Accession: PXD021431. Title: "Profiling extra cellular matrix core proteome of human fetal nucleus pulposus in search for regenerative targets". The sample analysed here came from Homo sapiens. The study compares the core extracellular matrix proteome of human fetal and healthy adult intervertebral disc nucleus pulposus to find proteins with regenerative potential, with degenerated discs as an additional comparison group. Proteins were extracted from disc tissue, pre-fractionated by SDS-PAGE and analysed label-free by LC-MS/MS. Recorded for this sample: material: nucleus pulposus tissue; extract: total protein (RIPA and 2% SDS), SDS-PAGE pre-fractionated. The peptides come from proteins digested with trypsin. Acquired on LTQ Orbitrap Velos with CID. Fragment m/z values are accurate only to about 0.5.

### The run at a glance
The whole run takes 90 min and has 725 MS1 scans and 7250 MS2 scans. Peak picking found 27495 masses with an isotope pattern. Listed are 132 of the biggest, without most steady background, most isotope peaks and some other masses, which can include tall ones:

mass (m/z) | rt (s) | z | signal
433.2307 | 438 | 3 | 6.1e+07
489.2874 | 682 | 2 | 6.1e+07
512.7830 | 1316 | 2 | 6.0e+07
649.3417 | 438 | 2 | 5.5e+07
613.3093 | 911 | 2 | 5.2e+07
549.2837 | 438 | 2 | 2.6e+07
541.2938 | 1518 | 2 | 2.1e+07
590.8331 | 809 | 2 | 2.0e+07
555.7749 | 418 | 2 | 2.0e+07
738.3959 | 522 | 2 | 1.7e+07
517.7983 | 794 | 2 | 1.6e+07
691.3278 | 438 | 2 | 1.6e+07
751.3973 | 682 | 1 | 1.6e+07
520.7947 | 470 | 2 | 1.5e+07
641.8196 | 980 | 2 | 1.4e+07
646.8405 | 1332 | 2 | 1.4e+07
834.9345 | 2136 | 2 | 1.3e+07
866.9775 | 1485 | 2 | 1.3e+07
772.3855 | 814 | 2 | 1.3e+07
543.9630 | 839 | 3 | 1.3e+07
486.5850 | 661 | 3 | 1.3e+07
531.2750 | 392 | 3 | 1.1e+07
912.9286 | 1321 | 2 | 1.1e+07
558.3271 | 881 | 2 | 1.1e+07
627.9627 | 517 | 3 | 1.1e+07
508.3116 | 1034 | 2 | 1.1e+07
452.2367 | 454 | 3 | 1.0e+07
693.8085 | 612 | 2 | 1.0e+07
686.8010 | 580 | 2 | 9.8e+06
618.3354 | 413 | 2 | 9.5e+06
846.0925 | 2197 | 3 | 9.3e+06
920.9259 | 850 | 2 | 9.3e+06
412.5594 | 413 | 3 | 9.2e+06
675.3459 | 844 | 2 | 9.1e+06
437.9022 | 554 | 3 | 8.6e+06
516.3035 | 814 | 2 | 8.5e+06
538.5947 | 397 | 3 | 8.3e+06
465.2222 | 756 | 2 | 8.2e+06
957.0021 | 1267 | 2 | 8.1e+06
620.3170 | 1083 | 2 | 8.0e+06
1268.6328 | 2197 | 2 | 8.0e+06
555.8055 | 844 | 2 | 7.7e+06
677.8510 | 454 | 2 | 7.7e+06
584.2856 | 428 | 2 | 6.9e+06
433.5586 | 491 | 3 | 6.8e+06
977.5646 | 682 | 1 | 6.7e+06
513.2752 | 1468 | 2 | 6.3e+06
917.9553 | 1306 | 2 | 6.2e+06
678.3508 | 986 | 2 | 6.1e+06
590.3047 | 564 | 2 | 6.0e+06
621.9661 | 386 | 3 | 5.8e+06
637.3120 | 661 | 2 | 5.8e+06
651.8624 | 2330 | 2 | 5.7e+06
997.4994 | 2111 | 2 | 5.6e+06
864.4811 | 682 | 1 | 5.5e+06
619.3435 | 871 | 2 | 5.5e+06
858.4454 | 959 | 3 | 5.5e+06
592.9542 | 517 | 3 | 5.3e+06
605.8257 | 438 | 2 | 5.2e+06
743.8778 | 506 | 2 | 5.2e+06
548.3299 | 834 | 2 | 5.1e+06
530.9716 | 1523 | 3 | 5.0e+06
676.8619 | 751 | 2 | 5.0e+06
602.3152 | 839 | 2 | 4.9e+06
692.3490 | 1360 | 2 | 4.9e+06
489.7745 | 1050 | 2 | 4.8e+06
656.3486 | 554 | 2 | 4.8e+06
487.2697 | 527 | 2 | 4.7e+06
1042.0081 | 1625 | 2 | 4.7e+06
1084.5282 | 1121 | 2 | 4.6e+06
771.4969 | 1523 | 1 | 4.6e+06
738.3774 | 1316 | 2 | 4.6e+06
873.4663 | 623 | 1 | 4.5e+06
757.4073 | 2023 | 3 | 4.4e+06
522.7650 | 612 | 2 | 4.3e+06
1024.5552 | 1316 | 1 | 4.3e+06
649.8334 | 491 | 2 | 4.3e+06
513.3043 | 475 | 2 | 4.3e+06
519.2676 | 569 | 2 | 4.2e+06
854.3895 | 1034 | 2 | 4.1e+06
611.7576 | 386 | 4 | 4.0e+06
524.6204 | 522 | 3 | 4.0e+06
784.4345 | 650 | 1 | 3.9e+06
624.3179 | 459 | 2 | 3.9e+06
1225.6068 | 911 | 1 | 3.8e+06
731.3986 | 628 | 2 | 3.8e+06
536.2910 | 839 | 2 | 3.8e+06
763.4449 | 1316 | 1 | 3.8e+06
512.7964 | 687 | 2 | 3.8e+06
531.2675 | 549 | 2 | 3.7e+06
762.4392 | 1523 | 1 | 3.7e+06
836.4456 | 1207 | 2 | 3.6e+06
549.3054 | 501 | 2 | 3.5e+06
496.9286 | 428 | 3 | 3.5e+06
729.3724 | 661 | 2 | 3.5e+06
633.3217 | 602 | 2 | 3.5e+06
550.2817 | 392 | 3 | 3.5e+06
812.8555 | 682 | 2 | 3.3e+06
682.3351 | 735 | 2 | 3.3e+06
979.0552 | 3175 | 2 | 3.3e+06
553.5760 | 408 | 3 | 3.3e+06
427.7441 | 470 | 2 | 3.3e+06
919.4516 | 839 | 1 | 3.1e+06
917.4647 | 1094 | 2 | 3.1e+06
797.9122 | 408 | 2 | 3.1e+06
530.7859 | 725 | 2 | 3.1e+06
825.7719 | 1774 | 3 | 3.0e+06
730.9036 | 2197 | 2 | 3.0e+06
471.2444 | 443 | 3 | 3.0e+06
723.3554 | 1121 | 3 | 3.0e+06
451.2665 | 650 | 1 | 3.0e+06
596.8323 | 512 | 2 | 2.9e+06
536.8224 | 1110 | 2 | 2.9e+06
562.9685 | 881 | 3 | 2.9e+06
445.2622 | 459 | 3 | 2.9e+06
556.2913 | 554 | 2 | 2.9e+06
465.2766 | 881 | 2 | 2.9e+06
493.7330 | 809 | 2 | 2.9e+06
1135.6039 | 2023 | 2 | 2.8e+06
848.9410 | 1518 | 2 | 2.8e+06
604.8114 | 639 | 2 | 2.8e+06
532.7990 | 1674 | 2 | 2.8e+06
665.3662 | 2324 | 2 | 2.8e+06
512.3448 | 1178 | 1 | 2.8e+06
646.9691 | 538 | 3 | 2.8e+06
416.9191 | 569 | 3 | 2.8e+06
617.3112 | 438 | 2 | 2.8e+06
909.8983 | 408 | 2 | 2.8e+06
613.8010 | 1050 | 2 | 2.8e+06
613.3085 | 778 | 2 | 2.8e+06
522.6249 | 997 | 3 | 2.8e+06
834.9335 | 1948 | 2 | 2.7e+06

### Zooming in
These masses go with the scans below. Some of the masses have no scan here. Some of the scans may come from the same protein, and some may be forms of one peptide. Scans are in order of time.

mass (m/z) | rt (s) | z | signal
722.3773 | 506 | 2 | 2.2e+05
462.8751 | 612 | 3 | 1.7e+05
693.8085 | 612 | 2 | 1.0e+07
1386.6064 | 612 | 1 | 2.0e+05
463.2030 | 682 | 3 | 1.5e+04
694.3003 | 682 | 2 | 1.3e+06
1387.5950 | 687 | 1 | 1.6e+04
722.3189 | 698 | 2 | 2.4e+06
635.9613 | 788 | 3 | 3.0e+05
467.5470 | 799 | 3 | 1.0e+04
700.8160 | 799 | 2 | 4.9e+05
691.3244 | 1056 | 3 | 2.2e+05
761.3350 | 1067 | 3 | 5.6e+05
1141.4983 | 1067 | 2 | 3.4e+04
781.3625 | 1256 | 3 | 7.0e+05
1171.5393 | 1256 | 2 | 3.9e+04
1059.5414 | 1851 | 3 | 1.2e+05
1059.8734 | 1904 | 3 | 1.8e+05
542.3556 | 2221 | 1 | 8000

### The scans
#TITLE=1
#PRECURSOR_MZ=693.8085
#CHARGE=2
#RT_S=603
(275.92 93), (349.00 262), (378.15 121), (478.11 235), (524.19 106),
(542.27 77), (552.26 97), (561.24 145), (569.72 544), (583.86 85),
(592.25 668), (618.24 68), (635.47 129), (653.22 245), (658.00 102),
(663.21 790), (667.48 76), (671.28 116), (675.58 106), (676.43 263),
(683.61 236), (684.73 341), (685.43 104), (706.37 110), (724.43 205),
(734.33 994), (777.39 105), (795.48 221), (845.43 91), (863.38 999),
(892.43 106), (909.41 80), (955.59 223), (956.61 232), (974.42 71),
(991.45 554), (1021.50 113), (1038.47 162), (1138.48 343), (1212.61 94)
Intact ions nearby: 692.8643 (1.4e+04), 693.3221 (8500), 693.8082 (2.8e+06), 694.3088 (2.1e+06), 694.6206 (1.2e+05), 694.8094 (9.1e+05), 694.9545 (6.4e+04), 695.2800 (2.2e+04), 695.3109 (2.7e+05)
Sequences that fit:
  FTFQEAANEC[Propionamide]R	99%
Explained peaks:
- y_3 +EC[Propionamide]R, 478.11
- y_4 +N, 592.25
- y_5 +A, 663.21
- y_6 +A, 734.33
- y_7 +E, 863.38
- y_8 +Q, 991.45
- y_9 +F, 1138.48
- y_9 2+, 569.72
- b_4, 524.19
- b_5 +E, 653.22
- b_6 +A, 724.43
- b_7 +A, 795.48
- b_8 +N, 909.41
- b_9 +E, 1038.47
- b_10 +C[Propionamide], 1212.61
- y_7-H2O, 845.43
- y_8-NH3, 974.42
- b_3-H2O, 378.15
- b_6-H2O, 706.37
- b_7-H2O, 777.39
- b_8-NH3, 892.43
- b_9-NH3, 1021.50
- precursor-H2O 2+, 684.73

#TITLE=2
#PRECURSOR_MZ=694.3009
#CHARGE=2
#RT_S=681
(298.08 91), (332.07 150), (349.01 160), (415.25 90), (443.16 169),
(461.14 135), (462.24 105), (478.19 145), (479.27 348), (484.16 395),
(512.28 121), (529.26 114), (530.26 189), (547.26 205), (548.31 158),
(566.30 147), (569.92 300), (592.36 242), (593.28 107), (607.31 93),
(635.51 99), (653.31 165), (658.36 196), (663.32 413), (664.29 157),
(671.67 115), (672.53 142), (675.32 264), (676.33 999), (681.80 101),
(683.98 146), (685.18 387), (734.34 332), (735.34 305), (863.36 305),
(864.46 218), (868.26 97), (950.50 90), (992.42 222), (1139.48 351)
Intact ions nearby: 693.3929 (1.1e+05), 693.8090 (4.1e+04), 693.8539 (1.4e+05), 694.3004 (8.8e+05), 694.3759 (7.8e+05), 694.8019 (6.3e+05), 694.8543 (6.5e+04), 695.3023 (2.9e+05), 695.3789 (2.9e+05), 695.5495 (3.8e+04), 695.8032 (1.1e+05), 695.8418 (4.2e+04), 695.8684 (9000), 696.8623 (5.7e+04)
Sequences that fit:
  FTFQEAAN[Deamidated]EC[Propionamide]R	85%
  FTFQ[Deamidated]EAANEC[Propionamide]R	5%
Same sequence; the site is what is uncertain.
Explained peaks (first sequence):
- y_3 +EC[Propionamide]R, 478.19
- y_4 +N[Deamidated], 593.28
- y_5 +A, 664.29
- y_6 +A, 735.34
- y_8 +QE, 992.42
- y_9 +F, 1139.48
- b_5, 653.31
- y_3-NH3, 461.14
- precursor-H2O 2+, 685.18

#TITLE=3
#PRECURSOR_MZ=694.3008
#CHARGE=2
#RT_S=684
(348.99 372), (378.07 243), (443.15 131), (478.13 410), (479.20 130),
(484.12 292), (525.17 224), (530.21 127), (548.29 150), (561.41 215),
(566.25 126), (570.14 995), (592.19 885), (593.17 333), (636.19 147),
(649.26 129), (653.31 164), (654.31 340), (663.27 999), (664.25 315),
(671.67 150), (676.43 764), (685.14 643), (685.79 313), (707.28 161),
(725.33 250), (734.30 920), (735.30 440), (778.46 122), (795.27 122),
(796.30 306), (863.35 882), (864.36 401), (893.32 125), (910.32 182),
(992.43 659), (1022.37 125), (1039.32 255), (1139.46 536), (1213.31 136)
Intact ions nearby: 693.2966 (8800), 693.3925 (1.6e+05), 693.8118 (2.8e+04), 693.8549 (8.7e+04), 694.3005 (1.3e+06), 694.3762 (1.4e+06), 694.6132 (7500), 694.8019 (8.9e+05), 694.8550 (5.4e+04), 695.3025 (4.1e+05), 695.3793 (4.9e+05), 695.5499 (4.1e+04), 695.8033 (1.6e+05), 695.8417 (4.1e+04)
The same precursor as scan 2 and at about the same time. A modification may sit on another residue here, which would move the fragments between the two sites. Shared peaks include that scan's y_3, y_8 and y_9.
Sequences that fit:
  FTFQ[Deamidated]EAANEC[Propionamide]R	98%
Explained peaks:
- y_2 +C[Propionamide]R, 348.99
- y_3 +E, 478.13
- y_4 +N, 592.19
- y_5 +A, 663.27
- y_6 +A, 734.30
- y_7 +E, 863.35
- y_8 +Q[Deamidated], 992.43
- y_9 +F, 1139.46
- y_9 2+, 570.14
- b_4, 525.17
- b_5 +E, 654.31
- b_6 +A, 725.33
- b_7 +A, 796.30
- b_8 +N, 910.32
- b_9 +E, 1039.32
- b_10 +C[Propionamide], 1213.31
- y_9-H2O 2+, 561.41
- b_3-H2O, 378.07
- b_5-H2O, 636.19
- b_6-H2O, 707.28
- b_8-NH3, 893.32
- b_9-NH3, 1022.37
- precursor-H2O 2+, 685.14
- y_3 iso1, 479.20
- y_4 iso1, 593.17
- y_5 iso1, 664.25
- y_6 iso1, 735.30
- y_7 iso1, 864.36

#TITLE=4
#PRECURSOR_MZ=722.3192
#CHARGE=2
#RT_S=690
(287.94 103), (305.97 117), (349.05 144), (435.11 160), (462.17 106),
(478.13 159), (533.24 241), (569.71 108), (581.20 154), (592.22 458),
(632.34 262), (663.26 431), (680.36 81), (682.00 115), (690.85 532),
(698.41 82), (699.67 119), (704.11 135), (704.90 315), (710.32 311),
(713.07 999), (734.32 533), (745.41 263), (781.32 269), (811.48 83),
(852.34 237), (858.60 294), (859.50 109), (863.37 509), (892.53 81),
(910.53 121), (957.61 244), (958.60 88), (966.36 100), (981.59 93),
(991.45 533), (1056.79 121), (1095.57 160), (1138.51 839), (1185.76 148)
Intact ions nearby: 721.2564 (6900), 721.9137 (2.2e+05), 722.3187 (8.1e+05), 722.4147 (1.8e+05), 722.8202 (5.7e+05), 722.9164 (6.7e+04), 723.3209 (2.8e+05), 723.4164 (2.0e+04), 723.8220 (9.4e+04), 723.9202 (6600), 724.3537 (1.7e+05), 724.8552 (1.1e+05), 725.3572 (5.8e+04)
Compared with scan 1, this peptide measures about 57.02 Da heavier. Shared peaks include that scan's y_3, y_4, y_5, y_6, y_7, y_8, y_9 and y_9 2+. Moved by the same mass: scan 1's b_4 to 581.20, b_5 to 710.32, b_6 to 781.32, b_7 to 852.34, b_8 to 966.36.
Sequences that fit:
  [Carbamidomethyl]-FTFQEAANEC[Propionamide]R	70%
Explained peaks:
- y_2 +C[Propionamide]R, 349.05
- y_3 +E, 478.13
- y_4 +N, 592.22
- y_5 +A, 663.26
- y_6 +A, 734.32
- y_7 +E, 863.37
- y_8 +Q, 991.45
- y_9 +F, 1138.51
- y_9 2+, 569.71
- b_4, 581.20
- b_5 +E, 710.32
- b_6 +A, 781.32
- b_7 +A, 852.34
- b_8 +N, 966.36
- b_9 +E, 1095.57
- b_3-H2O, 435.11
- precursor-H2O 2+, 713.07

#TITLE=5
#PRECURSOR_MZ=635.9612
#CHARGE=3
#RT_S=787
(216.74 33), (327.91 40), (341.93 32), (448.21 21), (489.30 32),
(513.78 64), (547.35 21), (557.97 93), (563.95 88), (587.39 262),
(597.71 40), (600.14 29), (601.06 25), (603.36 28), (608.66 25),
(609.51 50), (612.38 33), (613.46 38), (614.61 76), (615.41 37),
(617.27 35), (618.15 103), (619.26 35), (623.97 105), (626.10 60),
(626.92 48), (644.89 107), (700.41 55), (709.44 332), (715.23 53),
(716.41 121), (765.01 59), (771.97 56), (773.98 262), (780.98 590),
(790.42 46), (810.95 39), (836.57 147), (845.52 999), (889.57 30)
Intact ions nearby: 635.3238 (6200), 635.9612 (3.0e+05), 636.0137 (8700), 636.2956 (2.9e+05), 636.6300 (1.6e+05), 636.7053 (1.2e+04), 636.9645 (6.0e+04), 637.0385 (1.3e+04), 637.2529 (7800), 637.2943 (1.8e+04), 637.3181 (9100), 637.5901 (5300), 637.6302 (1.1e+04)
Sequences that fit:
  DTEE[Methyl]EDFHVDQVTTVK	40%
  DTE[Methyl]EEDFHVDQVTTVK	35%
  DTEEE[Methyl]DFHVDQVTTVK	15%
Same sequence; the site is what is uncertain.
Explained peaks (first sequence):
- y_4, 448.21
- y_5 +V, 547.35
- y_7 +DQ, 790.42
- y_8 +V, 889.57
- y_9 2+ +H, 513.78
- y_10 2+ +F, 587.39
- y_11 2+ +D, 644.89
- y_12 2+ +E, 709.44
- y_13 2+ +E[Methyl], 780.98
- y_14 2+ +E, 845.52
- y_14 3+, 563.95
- b_4, 489.30
- b_5 +E, 618.15
- y_14-H2O 2+, 836.57
- b_5-H2O, 600.14
- b_6-H2O, 715.23
- b_5 iso1, 619.26

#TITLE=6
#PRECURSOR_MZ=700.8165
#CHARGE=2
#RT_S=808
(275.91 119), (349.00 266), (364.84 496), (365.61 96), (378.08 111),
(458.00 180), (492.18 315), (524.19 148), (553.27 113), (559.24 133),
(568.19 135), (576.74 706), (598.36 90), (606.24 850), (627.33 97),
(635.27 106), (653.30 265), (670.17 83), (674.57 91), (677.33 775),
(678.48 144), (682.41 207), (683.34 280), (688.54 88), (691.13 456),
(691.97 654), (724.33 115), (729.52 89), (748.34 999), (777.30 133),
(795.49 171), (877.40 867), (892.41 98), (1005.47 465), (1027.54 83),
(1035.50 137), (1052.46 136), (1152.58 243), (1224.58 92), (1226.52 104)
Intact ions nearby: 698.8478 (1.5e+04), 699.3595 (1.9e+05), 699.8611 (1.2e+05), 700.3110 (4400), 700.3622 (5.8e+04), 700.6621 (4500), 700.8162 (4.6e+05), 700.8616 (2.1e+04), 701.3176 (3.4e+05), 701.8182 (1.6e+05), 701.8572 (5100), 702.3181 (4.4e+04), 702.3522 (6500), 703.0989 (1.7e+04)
Compared with scan 1, this peptide measures about 14.02 Da heavier. The peaks in common include scan 1's b_4, b_5, b_6 and b_7. Shifted by that mass: scan 1's b_9 to 1052.46, b_10 to 1226.52, y_3 to 492.18, y_4 to 606.24, y_5 to 677.33.
Sequences that fit:
  FTFQEAANE[Methyl]C[Propionamide]R	90%
Explained peaks:
- y_3 +E[Methyl]C[Propionamide]R, 492.18
- y_4 +N, 606.24
- y_5 +A, 677.33
- y_6 +A, 748.34
- y_7 +E, 877.40
- y_8 +Q, 1005.47
- y_9 +F, 1152.58
- y_9 2+, 576.74
- y_10 2+ +T, 627.33
- b_4, 524.19
- b_5 +E, 653.30
- b_6 +A, 724.33
- b_7 +A, 795.49
- b_9 +NE[Methyl], 1052.46
- b_10 +C[Propionamide], 1226.52
- b_5-H2O, 635.27
- b_7-H2O, 777.30
- b_8-NH3, 892.41
- b_9-NH3, 1035.50
- precursor-H2O 2+, 691.97
- y_5 iso1, 678.48

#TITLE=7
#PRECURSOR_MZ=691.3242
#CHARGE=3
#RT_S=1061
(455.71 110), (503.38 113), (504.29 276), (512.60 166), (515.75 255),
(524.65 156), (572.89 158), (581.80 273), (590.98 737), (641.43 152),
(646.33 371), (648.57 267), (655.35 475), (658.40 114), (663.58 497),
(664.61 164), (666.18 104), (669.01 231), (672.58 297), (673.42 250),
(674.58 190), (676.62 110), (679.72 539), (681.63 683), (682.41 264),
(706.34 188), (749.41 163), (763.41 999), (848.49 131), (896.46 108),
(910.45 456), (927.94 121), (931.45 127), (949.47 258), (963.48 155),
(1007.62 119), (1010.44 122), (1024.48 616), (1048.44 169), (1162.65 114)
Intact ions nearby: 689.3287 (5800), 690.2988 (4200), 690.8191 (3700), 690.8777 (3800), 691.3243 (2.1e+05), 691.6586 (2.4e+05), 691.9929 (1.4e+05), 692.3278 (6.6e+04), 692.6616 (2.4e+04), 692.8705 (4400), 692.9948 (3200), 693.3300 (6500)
Sequences that fit:
  LYHSEAFTVNFGDTE[Methyl]EAK	45%
  LYHSEAFTVNFGDTEE[Methyl]AK	45%
Same sequence; the site is what is uncertain.
Explained peaks (first sequence):
- y_6, 706.34
- y_7 +G, 763.41
- y_8 +F, 910.45
- y_8 2+, 455.71
- y_9 +N, 1024.48
- y_9 2+, 512.60
- b_7, 848.49
- b_8 +T, 949.47
- b_9 +V, 1048.44
- b_9 2+, 524.65
- b_10 +N, 1162.65
- b_10 2+, 581.80
- b_11 2+ +F, 655.35
- b_16 2+, 927.94
- b_17 2+ +A, 963.48
- b_8-H2O, 931.45
- b_9-H2O 2+, 515.75
- b_10-H2O 2+, 572.89
- b_11-H2O 2+, 646.33

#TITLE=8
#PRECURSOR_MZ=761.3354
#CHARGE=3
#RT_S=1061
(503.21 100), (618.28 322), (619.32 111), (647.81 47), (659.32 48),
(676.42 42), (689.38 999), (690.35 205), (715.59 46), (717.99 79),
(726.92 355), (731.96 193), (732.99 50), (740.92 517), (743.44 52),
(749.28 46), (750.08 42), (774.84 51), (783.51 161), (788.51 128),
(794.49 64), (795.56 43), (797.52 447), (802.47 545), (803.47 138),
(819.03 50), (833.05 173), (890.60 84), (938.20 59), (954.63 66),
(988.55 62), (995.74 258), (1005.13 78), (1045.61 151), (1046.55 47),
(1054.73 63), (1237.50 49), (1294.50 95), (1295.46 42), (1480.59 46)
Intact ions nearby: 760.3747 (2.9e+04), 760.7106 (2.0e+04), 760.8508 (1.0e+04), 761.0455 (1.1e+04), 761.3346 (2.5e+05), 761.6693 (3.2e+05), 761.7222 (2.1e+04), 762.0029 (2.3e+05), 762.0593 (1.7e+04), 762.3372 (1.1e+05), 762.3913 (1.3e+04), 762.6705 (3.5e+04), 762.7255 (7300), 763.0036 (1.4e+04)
Sequences that fit:
  YEDGFHQC[Propionamide]DAGWLADQTVR	99%
Explained peaks:
- y_4, 503.21
- y_5 +D, 618.28
- y_6 +A, 689.38
- y_7 +L, 802.47
- y_8 +W, 988.55
- y_9 +G, 1045.61
- y_16 2+, 938.20
- y_17 2+ +D, 995.74
- b_6, 749.28
- b_10, 1237.50
- b_11 +G, 1294.50
- b_11 2+, 647.81
- b_12 +W, 1480.59
- b_12 2+, 740.92
- b_13 2+ +L, 797.52
- b_14 2+ +A, 833.05
- b_15 2+ +D, 890.60
- b_16 2+ +Q, 954.63
- b_17 2+ +T, 1005.13
- b_18 2+ +V, 1054.73
- b_12-H2O 2+, 731.96
- b_13-H2O 2+, 788.51
- y_6 iso1, 690.35
- y_7 iso1, 803.47
- y_9 iso1, 1046.55
- b_11 iso1, 1295.46

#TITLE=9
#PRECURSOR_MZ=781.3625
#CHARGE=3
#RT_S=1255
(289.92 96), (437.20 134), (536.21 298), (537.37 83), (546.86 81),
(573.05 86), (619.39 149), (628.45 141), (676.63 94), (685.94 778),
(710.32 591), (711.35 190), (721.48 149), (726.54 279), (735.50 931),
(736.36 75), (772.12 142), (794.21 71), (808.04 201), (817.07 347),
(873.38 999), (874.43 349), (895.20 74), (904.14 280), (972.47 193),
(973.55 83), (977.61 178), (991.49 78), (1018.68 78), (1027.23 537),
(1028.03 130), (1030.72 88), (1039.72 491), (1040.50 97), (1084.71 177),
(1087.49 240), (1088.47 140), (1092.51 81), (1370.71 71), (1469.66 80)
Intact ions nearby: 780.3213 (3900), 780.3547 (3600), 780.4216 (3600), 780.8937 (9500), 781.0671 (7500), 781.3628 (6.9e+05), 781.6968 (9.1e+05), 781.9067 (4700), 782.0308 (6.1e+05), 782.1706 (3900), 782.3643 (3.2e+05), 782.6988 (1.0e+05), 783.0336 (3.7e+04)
Sequences that fit:
  TYGVRPSTETYDVYC[Propionamide]FVDR	99%
Explained peaks:
- y_4, 536.21
- y_5 +C[Propionamide], 710.32
- y_6 +Y, 873.38
- y_6 2+, 437.20
- y_7 +V, 972.47
- y_8 +D, 1087.49
- y_17 2+, 1039.72
- b_9, 991.49
- b_10 +T, 1092.51
- b_10 2+, 546.86
- b_11 2+ +Y, 628.45
- b_12 +D, 1370.71
- b_12 2+, 685.94
- b_13 +V, 1469.66
- b_13 2+, 735.50
- b_14 2+ +Y, 817.07
- b_15 2+ +C[Propionamide], 904.14
- b_16 2+ +F, 977.61
- b_17 2+ +V, 1027.23
- b_18 2+ +D, 1084.71
- y_17-H2O 2+, 1030.72
- b_11-H2O 2+, 619.39
- b_13-H2O 2+, 726.54
- b_14-H2O 2+, 808.04
- b_17-NH3 2+, 1018.68
- y_4 iso1, 537.37
- y_5 iso1, 711.35
- y_6 iso1, 874.43
- y_7 iso1, 973.55
- y_8 iso1, 1088.47

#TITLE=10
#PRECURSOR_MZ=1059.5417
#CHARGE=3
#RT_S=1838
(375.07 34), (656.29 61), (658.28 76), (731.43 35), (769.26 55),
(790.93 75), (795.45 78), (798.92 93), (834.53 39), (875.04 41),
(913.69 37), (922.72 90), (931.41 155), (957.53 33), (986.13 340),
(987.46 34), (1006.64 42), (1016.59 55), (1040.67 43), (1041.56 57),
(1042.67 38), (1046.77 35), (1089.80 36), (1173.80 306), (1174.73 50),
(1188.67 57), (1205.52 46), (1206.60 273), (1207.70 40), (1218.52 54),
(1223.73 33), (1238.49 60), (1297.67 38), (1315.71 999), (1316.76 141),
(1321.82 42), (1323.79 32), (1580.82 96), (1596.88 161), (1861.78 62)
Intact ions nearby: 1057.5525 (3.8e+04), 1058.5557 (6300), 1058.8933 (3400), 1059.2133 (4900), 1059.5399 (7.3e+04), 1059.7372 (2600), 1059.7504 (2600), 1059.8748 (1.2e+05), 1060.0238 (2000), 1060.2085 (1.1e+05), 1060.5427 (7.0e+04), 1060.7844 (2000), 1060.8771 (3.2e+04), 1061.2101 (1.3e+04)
Sequences that fit:
  VNSAYQ[Deamidated]DKVSLPNYPAIPSDATLEVQSLR	65%
  VN[Deamidated]SAYQDKVSLPNYPAIPSDATLEVQSLR	15%
Same sequence; the site is what is uncertain.
Explained peaks (first sequence):
- y_6, 731.43
- y_9 +ATL, 1016.59
- y_11 +SD, 1218.52
- y_12 +P, 1315.71
- y_12 2+, 658.28
- y_15 +PAI, 1596.88
- y_15 2+, 798.92
- y_18 2+ +PNY, 986.13
- y_24 2+, 1321.82
- b_9, 1006.64
- b_11 +SL, 1206.60
- b_14 +PNY, 1580.82
- b_14 2+, 790.93
- b_16 2+ +PA, 875.04
- b_17 2+ +I, 931.41
- b_23 2+, 1223.73
- y_12-H2O, 1297.67
- b_11-H2O, 1188.67
- b_17-H2O 2+, 922.72
- b_11 iso1, 1207.70
- y_12 iso1, 1316.76

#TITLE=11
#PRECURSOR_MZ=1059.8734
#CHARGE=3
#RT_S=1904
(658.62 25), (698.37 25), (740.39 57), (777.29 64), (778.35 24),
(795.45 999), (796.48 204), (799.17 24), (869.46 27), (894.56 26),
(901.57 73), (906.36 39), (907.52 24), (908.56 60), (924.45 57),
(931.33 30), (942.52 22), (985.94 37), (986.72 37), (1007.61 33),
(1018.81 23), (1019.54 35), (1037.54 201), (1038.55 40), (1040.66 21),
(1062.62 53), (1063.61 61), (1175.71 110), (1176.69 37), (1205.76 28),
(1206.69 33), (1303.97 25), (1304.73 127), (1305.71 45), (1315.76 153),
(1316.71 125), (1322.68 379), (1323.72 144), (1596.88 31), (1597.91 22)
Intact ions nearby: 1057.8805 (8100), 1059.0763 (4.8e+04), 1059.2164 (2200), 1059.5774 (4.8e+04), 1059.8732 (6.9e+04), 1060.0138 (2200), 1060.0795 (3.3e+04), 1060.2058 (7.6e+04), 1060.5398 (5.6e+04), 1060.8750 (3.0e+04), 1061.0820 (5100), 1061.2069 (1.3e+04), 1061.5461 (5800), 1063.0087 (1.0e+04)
Sequences that fit: not identified

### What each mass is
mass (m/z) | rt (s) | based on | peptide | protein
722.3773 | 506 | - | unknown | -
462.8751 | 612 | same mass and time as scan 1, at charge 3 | FTFQEAANEC[Propionamide]R | ACAN
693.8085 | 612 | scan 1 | FTFQEAANEC[Propionamide]R | ACAN
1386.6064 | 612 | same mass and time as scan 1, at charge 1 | FTFQEAANEC[Propionamide]R | ACAN
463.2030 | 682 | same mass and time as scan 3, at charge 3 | FTFQ[Deamidated]EAANEC[Propionamide]R | ACAN
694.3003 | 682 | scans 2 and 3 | FTFQ[Deamidated]EAANEC[Propionamide]R | ACAN
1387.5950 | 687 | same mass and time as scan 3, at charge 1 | FTFQ[Deamidated]EAANEC[Propionamide]R | ACAN
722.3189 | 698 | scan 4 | [Carbamidomethyl]-FTFQEAANEC[Propionamide]R (uncertain) | ACAN, if the peptide is right
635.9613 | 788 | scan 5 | DTEE[Methyl]EDFHVDQVTTVK (site uncertain) | SERPINA1
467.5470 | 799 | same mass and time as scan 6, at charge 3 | FTFQEAANE[Methyl]C[Propionamide]R | ACAN
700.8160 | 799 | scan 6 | FTFQEAANE[Methyl]C[Propionamide]R | ACAN
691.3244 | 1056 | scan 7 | LYHSEAFTVNFGDTE[Methyl]EAK (site uncertain) | SERPINA1
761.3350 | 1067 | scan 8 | YEDGFHQC[Propionamide]DAGWLADQTVR | ACAN
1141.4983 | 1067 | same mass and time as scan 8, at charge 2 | YEDGFHQC[Propionamide]DAGWLADQTVR | ACAN
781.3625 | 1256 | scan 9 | TYGVRPSTETYDVYC[Propionamide]FVDR | ACAN
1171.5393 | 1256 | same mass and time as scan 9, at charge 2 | TYGVRPSTETYDVYC[Propionamide]FVDR | ACAN
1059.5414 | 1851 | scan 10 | VNSAYQ[Deamidated]DKVSLPNYPAIPSDATLEVQSLR (uncertain) | ACAN, if the peptide is right
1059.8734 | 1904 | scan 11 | unknown | -
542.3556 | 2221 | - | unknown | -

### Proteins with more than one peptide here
- Scans 1, 2, 3, 6, 8 and 9: 3 peptides of Aggrecan core protein (ACAN, P16112). These scans cover residues 192-210, 264-274 and 557-575 of its 2530 residues. Scans 4 and 10 may belong here too.
- Scans 5 and 7: 2 peptides of Alpha-1-antitrypsin (SERPINA1, P01009). These scans cover residues 161-178 and 226-241 of its 418 residues.